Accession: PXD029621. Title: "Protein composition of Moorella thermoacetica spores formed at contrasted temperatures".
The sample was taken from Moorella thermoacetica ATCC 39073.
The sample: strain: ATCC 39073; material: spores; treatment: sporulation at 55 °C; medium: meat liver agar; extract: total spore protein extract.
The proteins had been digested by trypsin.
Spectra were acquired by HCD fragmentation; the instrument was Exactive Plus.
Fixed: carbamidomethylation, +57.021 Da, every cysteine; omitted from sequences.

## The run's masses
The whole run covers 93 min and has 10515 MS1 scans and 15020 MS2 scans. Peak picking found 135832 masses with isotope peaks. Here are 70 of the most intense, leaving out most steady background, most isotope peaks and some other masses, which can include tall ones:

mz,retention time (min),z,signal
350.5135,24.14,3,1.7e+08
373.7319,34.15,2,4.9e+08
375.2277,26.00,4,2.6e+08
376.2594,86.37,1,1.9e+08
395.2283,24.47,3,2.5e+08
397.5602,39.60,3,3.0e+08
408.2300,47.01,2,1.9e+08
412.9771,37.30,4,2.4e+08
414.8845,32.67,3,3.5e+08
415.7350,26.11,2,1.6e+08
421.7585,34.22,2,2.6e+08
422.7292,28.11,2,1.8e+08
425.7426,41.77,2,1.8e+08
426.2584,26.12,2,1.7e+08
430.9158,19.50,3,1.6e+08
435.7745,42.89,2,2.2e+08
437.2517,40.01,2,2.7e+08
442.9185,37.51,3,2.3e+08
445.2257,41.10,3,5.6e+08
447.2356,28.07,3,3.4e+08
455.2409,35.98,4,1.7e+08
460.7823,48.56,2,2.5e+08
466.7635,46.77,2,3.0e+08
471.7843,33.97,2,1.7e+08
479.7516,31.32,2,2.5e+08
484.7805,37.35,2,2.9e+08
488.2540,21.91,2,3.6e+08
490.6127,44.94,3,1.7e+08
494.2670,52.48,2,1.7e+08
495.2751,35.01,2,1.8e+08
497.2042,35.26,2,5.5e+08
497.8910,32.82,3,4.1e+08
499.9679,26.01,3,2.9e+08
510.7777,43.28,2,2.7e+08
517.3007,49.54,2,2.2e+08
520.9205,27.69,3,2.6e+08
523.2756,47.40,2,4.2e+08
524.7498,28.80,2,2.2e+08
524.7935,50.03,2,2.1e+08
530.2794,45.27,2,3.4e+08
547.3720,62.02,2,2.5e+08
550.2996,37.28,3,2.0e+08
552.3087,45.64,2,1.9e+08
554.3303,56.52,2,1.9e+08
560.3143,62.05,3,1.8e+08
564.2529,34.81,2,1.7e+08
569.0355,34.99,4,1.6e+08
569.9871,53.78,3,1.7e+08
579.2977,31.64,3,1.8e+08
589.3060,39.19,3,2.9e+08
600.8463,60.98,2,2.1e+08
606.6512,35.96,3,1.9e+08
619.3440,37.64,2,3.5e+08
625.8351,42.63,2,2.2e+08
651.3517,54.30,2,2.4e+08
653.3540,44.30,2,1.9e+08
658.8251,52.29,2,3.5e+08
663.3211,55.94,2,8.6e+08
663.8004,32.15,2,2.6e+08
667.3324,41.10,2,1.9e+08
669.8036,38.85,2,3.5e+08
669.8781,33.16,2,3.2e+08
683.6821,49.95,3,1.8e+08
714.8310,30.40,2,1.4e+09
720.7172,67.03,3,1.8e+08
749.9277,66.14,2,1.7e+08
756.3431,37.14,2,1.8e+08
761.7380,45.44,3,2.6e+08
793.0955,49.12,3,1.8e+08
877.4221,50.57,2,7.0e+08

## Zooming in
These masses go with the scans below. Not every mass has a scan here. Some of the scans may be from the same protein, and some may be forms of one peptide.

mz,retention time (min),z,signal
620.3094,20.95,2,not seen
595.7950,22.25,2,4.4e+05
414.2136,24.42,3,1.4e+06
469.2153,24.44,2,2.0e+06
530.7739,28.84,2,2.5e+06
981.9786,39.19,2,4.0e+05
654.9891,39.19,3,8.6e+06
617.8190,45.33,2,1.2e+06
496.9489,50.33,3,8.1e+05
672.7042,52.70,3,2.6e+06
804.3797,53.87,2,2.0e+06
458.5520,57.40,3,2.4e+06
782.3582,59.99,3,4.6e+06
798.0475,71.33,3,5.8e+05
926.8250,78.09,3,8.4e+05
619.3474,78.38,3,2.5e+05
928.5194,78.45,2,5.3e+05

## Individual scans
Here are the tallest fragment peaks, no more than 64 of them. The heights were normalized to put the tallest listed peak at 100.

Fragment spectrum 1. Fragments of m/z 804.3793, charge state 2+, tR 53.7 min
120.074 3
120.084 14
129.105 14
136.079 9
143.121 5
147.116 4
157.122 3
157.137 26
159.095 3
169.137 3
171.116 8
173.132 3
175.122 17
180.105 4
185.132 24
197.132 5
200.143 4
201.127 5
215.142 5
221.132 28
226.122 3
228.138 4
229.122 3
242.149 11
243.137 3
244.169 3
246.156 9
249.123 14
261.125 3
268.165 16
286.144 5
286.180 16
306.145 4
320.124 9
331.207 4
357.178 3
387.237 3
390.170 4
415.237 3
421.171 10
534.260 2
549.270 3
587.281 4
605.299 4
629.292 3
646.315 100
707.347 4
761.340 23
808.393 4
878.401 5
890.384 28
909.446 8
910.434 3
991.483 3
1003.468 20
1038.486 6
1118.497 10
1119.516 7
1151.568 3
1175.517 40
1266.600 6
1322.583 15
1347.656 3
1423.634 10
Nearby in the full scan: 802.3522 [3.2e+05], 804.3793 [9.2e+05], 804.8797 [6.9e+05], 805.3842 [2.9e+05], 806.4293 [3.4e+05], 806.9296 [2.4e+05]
Best match: AITFGDLEDPSSEAR
Posterior probability: 99%
Lower-ranked matches: nothing close
Source protein: Putative sulfite reductase-associated electron transfer protein DsrO (Moth_1604, Q2RI29)
Identified fragments: 246.156 y(2); 549.270 y(5); 646.315 y(6); 761.340 y(7); 890.384 y(8); 1003.468 y(9); 1118.497 y(10); 1175.517 y(11); 1322.583 y(12); 1423.634 y(13); 286.180 b(3); 605.299 b(6); 629.292 y(6)-NH3; 268.165 b(3)-H2O; 415.237 b(4)-H2O; 587.281 b(6)-H2O; 249.123 int. TF; 306.145 int. TFG; 320.124 int. FGD; 421.171 int. TFGD
Probably co-isolated: VAAVDLETTGGFDVGR [z=2] - 242.149 b(3); 331.207 y(3); 707.347 y(7); 808.393 y(8); 909.446 y(9); 1038.486 y(10); 1151.568 y(11); 1266.600 y(12)

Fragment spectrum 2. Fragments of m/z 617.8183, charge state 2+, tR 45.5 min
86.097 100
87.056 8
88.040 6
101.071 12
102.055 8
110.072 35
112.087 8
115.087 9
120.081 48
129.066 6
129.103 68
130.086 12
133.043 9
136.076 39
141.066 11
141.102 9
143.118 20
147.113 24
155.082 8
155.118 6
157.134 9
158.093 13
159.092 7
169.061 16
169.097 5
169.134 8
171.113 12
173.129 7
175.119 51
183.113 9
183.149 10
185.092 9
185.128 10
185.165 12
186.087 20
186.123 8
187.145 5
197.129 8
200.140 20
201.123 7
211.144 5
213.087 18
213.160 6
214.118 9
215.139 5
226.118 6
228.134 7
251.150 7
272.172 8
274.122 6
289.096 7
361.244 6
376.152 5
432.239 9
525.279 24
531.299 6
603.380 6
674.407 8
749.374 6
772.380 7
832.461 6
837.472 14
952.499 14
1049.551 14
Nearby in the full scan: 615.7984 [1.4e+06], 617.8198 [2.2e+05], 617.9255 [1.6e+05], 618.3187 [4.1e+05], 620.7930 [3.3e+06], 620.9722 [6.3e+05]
Best match: ANPDYALETLK
Posterior probability: 99%
Lower-ranked matches: nothing close
Source protein: Citramalate synthase (Moth_2251, Q2RGA1)
Identified fragments: 147.113 y(1); 361.244 y(3); 674.407 y(6); 837.472 y(7); 952.499 y(8); 1049.551 y(9); 525.279 y(9)++; 186.087 b(2); 129.103 y(1)-H2O; 130.086 y(1)-NH3; 169.061 b(2)-NH3; 158.093 a(2); 376.152 int. PDY; 86.097 L/I immonium; 87.056 N immonium; 88.040 D immonium; 102.055 E immonium; 136.076 Y immonium

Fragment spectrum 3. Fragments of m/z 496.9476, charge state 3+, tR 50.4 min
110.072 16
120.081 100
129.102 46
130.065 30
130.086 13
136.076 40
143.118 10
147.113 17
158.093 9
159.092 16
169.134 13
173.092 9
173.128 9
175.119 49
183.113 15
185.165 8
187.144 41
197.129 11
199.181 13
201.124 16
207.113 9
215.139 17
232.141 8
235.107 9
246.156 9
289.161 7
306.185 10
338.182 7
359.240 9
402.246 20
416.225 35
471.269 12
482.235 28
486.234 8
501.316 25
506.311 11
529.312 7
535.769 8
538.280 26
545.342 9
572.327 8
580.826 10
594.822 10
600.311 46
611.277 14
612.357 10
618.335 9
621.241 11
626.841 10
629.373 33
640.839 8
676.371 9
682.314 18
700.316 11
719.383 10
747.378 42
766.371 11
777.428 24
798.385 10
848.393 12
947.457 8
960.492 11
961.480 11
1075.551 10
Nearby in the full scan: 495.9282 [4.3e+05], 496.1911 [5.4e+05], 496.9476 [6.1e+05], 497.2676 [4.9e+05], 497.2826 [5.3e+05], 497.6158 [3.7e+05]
Best match: RTNVEFIQVLNR
Posterior probability: 99%
Lower-ranked matches: nothing close
Source protein: Diaminopimelate epimerase (dapF, Q2RK34)
Identified fragments: 175.119 y(1); 289.161 y(2); 402.246 y(3); 501.316 y(4); 629.373 y(5); 471.269 b(4); 600.311 b(5); 747.378 b(6); 158.093 y(1)-NH3; 719.383 a(6); 120.081 F immonium

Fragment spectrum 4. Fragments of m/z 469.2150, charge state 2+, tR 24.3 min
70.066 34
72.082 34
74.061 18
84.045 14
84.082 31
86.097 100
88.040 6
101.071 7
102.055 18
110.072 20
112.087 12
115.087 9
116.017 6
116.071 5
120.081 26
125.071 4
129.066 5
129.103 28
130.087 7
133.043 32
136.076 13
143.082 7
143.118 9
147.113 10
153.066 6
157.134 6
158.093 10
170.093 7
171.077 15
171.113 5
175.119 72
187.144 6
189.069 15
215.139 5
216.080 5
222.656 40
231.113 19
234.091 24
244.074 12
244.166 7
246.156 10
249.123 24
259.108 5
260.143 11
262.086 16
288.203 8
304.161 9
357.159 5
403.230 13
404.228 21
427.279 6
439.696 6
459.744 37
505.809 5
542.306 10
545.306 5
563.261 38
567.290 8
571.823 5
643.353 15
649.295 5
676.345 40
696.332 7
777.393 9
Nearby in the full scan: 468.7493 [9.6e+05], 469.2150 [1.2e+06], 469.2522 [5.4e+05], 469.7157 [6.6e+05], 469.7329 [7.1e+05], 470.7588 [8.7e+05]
Best match: CTLCVER
Posterior probability: 99%
Lower-ranked matches: nothing close
Source protein: Putative sulfite reductase-associated electron transfer protein DsrO (Moth_1604, Q2RI29)
Identified fragments: 175.119 y(1); 304.161 y(2); 403.230 y(3); 563.261 y(4); 676.345 y(5); 777.393 y(6); 262.086 b(2); 158.093 y(1)-NH3; 244.074 b(2)-H2O; 357.159 b(3)-H2O; 133.043 a(1); 234.091 a(2); 187.144 int. TL-CO; 215.139 int. TL; 72.082 V immonium; 74.061 T immonium; 84.045 E-H2O immonium; 86.097 L/I immonium; 102.055 E immonium; 112.087 R-NH3 immonium

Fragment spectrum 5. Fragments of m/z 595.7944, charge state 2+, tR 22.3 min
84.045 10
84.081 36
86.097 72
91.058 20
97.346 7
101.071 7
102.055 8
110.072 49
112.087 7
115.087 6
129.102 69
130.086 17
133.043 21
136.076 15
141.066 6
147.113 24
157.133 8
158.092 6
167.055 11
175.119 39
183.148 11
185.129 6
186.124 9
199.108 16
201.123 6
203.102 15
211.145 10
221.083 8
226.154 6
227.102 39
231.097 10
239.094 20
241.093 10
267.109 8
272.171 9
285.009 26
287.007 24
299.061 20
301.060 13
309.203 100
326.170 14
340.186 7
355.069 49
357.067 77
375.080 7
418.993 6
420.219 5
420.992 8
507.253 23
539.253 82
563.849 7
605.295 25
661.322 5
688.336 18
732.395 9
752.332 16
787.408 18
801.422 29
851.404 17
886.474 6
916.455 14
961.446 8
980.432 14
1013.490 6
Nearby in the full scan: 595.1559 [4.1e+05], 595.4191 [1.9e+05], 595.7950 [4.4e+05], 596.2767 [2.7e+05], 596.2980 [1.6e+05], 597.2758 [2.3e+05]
Best match: IPEVM[+15.9949]GQSGTR
Posterior probability: 99%
Lower-ranked matches: nothing close
Source protein: L-seryl-tRNA(Sec) selenium transferase (selA, Q2RFK3)
Identified fragments: 175.119 y(1); 420.219 y(4); 605.295 y(6); 752.332 y(7); 851.404 y(8); 980.432 y(9); 539.253 y(10)++; 211.145 b(2); 340.186 b(3); 158.092 y(1)-NH3; 688.336 y(7)-CH4SO; 787.408 y(8)-CH4SO; 507.253 y(10)-CH4SO++; 183.148 a(2); 326.170 int. PEV; 84.045 E-H2O immonium; 86.097 L/I immonium; 101.071 Q immonium; 102.055 E immonium; 112.087 R-NH3 immonium

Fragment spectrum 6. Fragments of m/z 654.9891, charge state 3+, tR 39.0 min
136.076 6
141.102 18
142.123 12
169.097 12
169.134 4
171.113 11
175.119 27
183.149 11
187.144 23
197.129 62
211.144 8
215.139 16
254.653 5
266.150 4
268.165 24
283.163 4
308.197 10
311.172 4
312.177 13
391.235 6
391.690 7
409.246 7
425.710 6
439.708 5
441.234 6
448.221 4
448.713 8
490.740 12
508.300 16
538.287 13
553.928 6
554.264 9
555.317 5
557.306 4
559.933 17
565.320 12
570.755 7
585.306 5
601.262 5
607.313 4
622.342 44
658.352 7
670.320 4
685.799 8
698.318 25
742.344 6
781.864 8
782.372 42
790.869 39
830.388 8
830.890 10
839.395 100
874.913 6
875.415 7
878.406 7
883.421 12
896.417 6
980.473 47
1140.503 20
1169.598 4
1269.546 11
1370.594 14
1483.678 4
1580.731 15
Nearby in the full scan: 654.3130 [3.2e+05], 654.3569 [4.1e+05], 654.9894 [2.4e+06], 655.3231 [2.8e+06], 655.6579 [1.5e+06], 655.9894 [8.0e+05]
Best match: ITAPPLTECPTCGGPVHR
Posterior probability: 99%
Lower-ranked matches: nothing close
Source protein: Putative regulatory protein FmdB zinc ribbon domain-containing protein (Moth_0206, Q2RLZ8)
Identified fragments: 175.119 y(1); 312.177 y(2); 508.300 y(4); 254.653 y(4)++; 565.320 y(5); 283.163 y(5)++; 622.342 y(6); 782.372 y(7); 391.690 y(7)++; 883.421 y(8); 980.473 y(9); 490.740 y(9)++; 1140.503 y(10); 570.755 y(10)++; 1269.546 y(11); 1370.594 y(12); 685.799 y(12)++; 1483.678 y(13); 742.344 y(13)++; 1580.731 y(14); 790.869 y(14)++; 839.395 y(15)++; 559.933 y(15)+++; 874.913 y(16)++; 215.139 b(2); 781.864 y(14)-H2O++; 830.388 y(15)-H2O++; 197.129 b(2)-H2O; 268.165 b(3)-H2O; 187.144 a(2); 141.102 int. AP-CO; 169.097 int. AP; 183.149 int. PL-CO; 211.144 int. PL; 266.150 int. APP; 308.197 int. PPL; 311.172 int. GGPV; 409.246 int. PPLT; 441.234 int. PLTE; 538.287 int. PPLTE; 601.262 int. PLTEC; 698.318 int. PPLTEC; 830.890 y(15)-H2O++ isotope; 875.415 y(16)++ isotope

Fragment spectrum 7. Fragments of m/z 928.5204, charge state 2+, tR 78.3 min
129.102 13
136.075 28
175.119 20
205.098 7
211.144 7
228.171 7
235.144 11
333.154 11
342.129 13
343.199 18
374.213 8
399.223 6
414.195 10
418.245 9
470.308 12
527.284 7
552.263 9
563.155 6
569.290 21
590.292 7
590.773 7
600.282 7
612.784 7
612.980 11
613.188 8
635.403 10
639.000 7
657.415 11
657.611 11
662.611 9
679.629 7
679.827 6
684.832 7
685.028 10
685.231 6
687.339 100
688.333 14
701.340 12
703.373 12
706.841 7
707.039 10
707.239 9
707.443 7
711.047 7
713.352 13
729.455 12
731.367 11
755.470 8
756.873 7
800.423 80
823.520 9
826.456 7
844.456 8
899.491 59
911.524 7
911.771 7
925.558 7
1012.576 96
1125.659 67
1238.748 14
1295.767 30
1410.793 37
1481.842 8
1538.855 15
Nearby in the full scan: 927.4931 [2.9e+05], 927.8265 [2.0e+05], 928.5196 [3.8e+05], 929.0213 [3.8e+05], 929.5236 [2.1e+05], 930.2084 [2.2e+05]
Best match: FGIGADGLILVLPSEQAR
Posterior probability: 99%
Lower-ranked matches: nothing close
Source protein: Diaminopimelate epimerase (dapF, Q2RK34)
Identified fragments: 175.119 y(1); 374.213 y(3); 590.292 y(5); 687.339 y(6); 800.423 y(7); 899.491 y(8); 1012.576 y(9); 1125.659 y(10); 1238.748 y(11); 1295.767 y(12); 1410.793 y(13); 1481.842 y(14); 1538.855 y(15); 205.098 b(2); 731.367 b(8); 844.456 b(9); 600.282 b(7)-H2O; 713.352 b(8)-H2O; 826.456 b(9)-H2O; 703.373 a(8); 211.144 int. LP; 399.223 int. DGLI

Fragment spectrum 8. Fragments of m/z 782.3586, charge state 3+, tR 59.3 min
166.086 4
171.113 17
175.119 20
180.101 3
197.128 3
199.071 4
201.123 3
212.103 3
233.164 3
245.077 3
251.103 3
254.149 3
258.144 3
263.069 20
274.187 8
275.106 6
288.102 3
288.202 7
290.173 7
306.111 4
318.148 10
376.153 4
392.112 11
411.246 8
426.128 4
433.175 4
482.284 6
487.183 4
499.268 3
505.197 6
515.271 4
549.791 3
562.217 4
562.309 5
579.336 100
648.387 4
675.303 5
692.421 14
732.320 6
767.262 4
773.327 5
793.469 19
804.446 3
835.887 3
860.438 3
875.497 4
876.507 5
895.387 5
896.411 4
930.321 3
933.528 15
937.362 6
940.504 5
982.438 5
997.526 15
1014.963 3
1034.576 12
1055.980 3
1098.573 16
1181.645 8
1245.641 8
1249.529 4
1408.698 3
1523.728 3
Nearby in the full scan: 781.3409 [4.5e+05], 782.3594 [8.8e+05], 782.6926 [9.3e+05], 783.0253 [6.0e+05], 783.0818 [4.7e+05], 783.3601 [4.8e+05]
Best match: unknown

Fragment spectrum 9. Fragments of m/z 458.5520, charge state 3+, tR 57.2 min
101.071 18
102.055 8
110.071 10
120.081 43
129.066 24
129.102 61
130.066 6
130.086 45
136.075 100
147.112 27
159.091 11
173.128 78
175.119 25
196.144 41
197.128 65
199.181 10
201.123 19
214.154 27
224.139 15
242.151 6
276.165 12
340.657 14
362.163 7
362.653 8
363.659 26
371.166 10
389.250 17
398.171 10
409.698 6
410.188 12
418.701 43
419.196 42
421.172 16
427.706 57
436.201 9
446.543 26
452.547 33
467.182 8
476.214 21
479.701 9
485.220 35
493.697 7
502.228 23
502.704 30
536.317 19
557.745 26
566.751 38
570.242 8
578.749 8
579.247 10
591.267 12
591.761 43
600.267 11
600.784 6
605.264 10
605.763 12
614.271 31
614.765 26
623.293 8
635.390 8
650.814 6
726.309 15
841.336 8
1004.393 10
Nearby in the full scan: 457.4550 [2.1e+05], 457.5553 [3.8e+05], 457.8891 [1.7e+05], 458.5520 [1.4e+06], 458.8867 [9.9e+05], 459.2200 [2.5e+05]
Best match: no peptide assigned

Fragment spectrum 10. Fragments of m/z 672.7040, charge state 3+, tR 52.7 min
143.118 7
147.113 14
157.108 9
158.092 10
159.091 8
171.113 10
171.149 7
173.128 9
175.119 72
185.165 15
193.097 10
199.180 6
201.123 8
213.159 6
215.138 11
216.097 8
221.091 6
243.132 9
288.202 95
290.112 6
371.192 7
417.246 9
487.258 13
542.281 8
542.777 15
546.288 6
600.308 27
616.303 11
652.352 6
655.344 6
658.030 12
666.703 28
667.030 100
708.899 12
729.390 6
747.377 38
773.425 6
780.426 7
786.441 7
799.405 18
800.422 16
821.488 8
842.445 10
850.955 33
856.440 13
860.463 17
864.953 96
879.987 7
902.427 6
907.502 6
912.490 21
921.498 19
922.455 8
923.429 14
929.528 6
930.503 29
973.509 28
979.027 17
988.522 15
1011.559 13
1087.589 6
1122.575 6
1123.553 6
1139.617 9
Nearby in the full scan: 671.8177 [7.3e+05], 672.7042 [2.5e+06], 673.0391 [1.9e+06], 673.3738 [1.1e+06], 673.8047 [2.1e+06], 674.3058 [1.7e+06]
Relative to scan 3, this peptide measures about 527.27 Da heavier. The peaks in common include that scan's b(5), b(6) and y(1). Moved by the same mass: that scan's y(3) to 929.528 (y(7) here).
Best match: RTNVEFIQVLNREELR
Posterior probability: 99%
Lower-ranked matches: nothing close
Source protein: Diaminopimelate epimerase (dapF, Q2RK34)
Identified fragments: 175.119 y(1); 288.202 y(2); 417.246 y(3); 546.288 y(4); 929.528 y(7); 708.899 y(11)++; 773.425 y(12)++; 879.987 y(14)++; 930.503 y(15)++; 600.308 b(5); 747.377 b(6); 860.463 b(7); 988.522 b(8); 1087.589 b(9); 864.953 b(14)++; 921.498 b(15)++; 157.108 y(1)-H2O; 158.092 y(1)-NH3; 799.405 y(6)-NH3; 912.490 y(7)-NH3; 1011.559 y(8)-NH3; 1139.617 y(9)-NH3; 842.445 b(7)-H2O; 856.440 b(14)-NH3++; 666.703 prec-H2O+++; 667.030 prec-NH3+++; 185.165 int. VL-CO; 213.159 int. VL; 215.138 int. EL-CO; 216.097 int. TN; 243.132 int. EL

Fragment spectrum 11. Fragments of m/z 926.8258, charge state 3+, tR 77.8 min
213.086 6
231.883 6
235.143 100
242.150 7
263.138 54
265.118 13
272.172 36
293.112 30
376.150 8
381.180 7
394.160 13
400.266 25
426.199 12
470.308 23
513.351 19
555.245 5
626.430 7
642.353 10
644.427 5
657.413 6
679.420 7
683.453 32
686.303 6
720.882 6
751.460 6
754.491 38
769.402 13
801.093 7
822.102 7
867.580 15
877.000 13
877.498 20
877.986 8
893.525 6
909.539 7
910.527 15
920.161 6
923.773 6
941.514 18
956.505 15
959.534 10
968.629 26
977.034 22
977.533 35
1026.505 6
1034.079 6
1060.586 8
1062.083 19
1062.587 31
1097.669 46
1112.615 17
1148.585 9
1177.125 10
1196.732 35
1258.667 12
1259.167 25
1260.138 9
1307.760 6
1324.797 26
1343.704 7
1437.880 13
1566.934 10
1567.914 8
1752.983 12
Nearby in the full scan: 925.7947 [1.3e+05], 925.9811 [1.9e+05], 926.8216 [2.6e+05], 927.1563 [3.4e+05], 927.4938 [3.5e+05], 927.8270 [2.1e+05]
Best match: YVYETGLAEGEELQVETLAGIIKPR
Posterior probability: 99%
Lower-ranked matches: nothing close
Source protein: Diaminopimelate epimerase (dapF, Q2RK34)
Identified fragments: 272.172 y(2); 400.266 y(3); 513.351 y(4); 626.430 y(5); 683.453 y(6); 754.491 y(7); 867.580 y(8); 968.629 y(9); 1097.669 y(10); 1196.732 y(11); 1324.797 y(12); 1437.880 y(13); 1566.934 y(14); 1752.983 y(16); 877.000 y(16)++; 941.514 y(17)++; 977.034 y(18)++; 1062.083 y(20)++; 1112.615 y(21)++; 1177.125 y(22)++; 1258.667 y(23)++; 263.138 b(2); 426.199 b(3); 555.245 b(4); 1307.760 y(12)-NH3; 235.143 a(2); 242.150 int. LQ; 265.118 int. YE-CO; 293.112 int. YE; 376.150 int. YET-H2O; 394.160 int. YET; 877.498 y(16)++ isotope; 977.533 y(18)++ isotope; 1062.587 y(20)++ isotope; 1259.167 y(23)++ isotope

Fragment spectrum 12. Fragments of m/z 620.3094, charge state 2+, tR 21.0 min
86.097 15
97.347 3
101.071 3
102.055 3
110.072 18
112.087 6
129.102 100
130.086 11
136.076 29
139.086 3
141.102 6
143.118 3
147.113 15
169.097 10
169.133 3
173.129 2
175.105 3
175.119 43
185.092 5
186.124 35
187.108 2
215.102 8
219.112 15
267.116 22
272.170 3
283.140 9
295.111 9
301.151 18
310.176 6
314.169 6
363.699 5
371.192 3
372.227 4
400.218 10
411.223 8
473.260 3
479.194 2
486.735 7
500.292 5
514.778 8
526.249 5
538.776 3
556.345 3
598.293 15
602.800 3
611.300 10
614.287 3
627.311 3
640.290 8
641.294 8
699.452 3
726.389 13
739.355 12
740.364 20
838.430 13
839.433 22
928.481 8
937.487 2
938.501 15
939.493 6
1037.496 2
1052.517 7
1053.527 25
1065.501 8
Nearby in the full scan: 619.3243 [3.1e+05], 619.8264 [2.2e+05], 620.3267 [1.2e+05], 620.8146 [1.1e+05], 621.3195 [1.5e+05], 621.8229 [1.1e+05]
Best match: not identified
Seems to contain ions of: GKDVVVNDTYK [z=2] - 147.113 y(1); 186.124 b(2); 301.151 b(3); 310.176 y(2); 400.218 b(4); 411.223 y(3); 526.249 y(4); 640.290 y(5); 838.430 y(7)

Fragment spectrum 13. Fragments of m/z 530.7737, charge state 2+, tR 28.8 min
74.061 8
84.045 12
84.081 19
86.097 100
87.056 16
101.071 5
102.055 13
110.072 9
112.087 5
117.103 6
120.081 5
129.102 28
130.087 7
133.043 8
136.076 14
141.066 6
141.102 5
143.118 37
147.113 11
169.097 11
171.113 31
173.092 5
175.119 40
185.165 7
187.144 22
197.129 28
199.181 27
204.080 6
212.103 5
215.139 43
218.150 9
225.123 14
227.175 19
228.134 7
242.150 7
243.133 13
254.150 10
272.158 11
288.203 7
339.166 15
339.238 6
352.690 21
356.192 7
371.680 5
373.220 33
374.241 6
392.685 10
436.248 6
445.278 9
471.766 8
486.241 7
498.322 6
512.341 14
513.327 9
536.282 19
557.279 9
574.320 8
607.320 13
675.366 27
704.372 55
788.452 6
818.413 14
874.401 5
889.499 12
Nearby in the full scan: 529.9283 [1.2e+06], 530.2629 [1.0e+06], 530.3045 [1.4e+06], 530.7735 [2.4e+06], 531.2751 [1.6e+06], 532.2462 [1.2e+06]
Best match: ELNPAYPTR
Posterior probability: 99%
Lower-ranked matches: nothing close
Source protein: Putative sulfite reductase-associated electron transfer protein DsrO (Moth_1604, Q2RI29)
Identified fragments: 175.119 y(1); 373.220 y(3); 536.282 y(4); 607.320 y(5); 704.372 y(6); 352.690 y(6)++; 818.413 y(7); 243.133 b(2); 356.192 y(3)-NH3; 225.123 b(2)-H2O; 339.166 b(3)-H2O; 102.055 a(1); 215.139 a(2); 141.102 int. PA-CO; 169.097 int. PA; 212.103 int. NP; 228.134 int. LN; 74.061 T immonium; 84.045 E-H2O immonium; 86.097 L/I immonium; 87.056 N immonium; 112.087 R-NH3 immonium; 136.076 Y immonium

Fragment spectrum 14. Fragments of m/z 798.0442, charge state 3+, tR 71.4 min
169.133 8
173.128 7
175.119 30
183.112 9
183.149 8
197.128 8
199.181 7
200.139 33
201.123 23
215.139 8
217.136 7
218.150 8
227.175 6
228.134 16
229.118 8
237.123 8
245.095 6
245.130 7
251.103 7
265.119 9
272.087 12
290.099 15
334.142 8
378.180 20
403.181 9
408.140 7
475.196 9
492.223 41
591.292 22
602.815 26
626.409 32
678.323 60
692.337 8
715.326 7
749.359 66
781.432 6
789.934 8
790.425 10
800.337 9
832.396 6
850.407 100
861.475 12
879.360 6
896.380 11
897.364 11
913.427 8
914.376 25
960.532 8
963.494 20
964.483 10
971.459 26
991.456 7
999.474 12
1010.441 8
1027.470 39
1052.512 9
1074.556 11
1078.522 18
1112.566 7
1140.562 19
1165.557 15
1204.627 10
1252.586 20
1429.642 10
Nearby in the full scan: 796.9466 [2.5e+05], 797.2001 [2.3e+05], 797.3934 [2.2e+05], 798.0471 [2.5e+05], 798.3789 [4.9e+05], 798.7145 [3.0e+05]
Best match: no peptide assigned

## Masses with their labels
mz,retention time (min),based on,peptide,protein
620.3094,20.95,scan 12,no label,-
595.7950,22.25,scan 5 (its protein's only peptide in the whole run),IPEVM[+15.9949]GQSGTR,selA (rests on one peptide)
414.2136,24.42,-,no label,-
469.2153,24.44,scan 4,CTLCVER,Putative sulfite reductase-associated electron transfer protein DsrO (Q2RI29)
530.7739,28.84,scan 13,ELNPAYPTR,Putative sulfite reductase-associated electron transfer protein DsrO (Q2RI29)
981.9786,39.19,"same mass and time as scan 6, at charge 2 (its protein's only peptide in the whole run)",ITAPPLTECPTCGGPVHR,Putative regulatory protein FmdB zinc ribbon domain-containing protein (Q2RLZ8) (rests on one peptide)
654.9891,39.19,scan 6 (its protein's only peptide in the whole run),ITAPPLTECPTCGGPVHR,Putative regulatory protein FmdB zinc ribbon domain-containing protein (Q2RLZ8) (rests on one peptide)
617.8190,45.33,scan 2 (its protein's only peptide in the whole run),ANPDYALETLK,Citramalate synthase (Q2RGA1) (rests on one peptide)
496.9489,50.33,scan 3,RTNVEFIQVLNR,dapF
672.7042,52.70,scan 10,RTNVEFIQVLNREELR,dapF
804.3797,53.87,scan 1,AITFGDLEDPSSEAR,Putative sulfite reductase-associated electron transfer protein DsrO (Q2RI29)
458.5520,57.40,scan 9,no label,-
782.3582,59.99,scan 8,no label,-
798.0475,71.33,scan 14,no label,-
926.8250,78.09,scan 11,YVYETGLAEGEELQVETLAGIIKPR,dapF
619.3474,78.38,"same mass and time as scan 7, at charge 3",FGIGADGLILVLPSEQAR,dapF
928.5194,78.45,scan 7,FGIGADGLILVLPSEQAR,dapF

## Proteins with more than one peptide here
- Scans 1, 4 and 13: 3 peptides of Putative sulfite reductase-associated electron transfer protein DsrO (Moth_1604, Q2RI29). These scans cover residues 180-188, 196-202 and 219-233 of its 258 residues.
- Scans 3, 7, 10 and 11: 4 peptides of Diaminopimelate epimerase (dapF, Q2RK34). These scans cover residues 39-56, 82-106 and 192-207 of its 279 residues.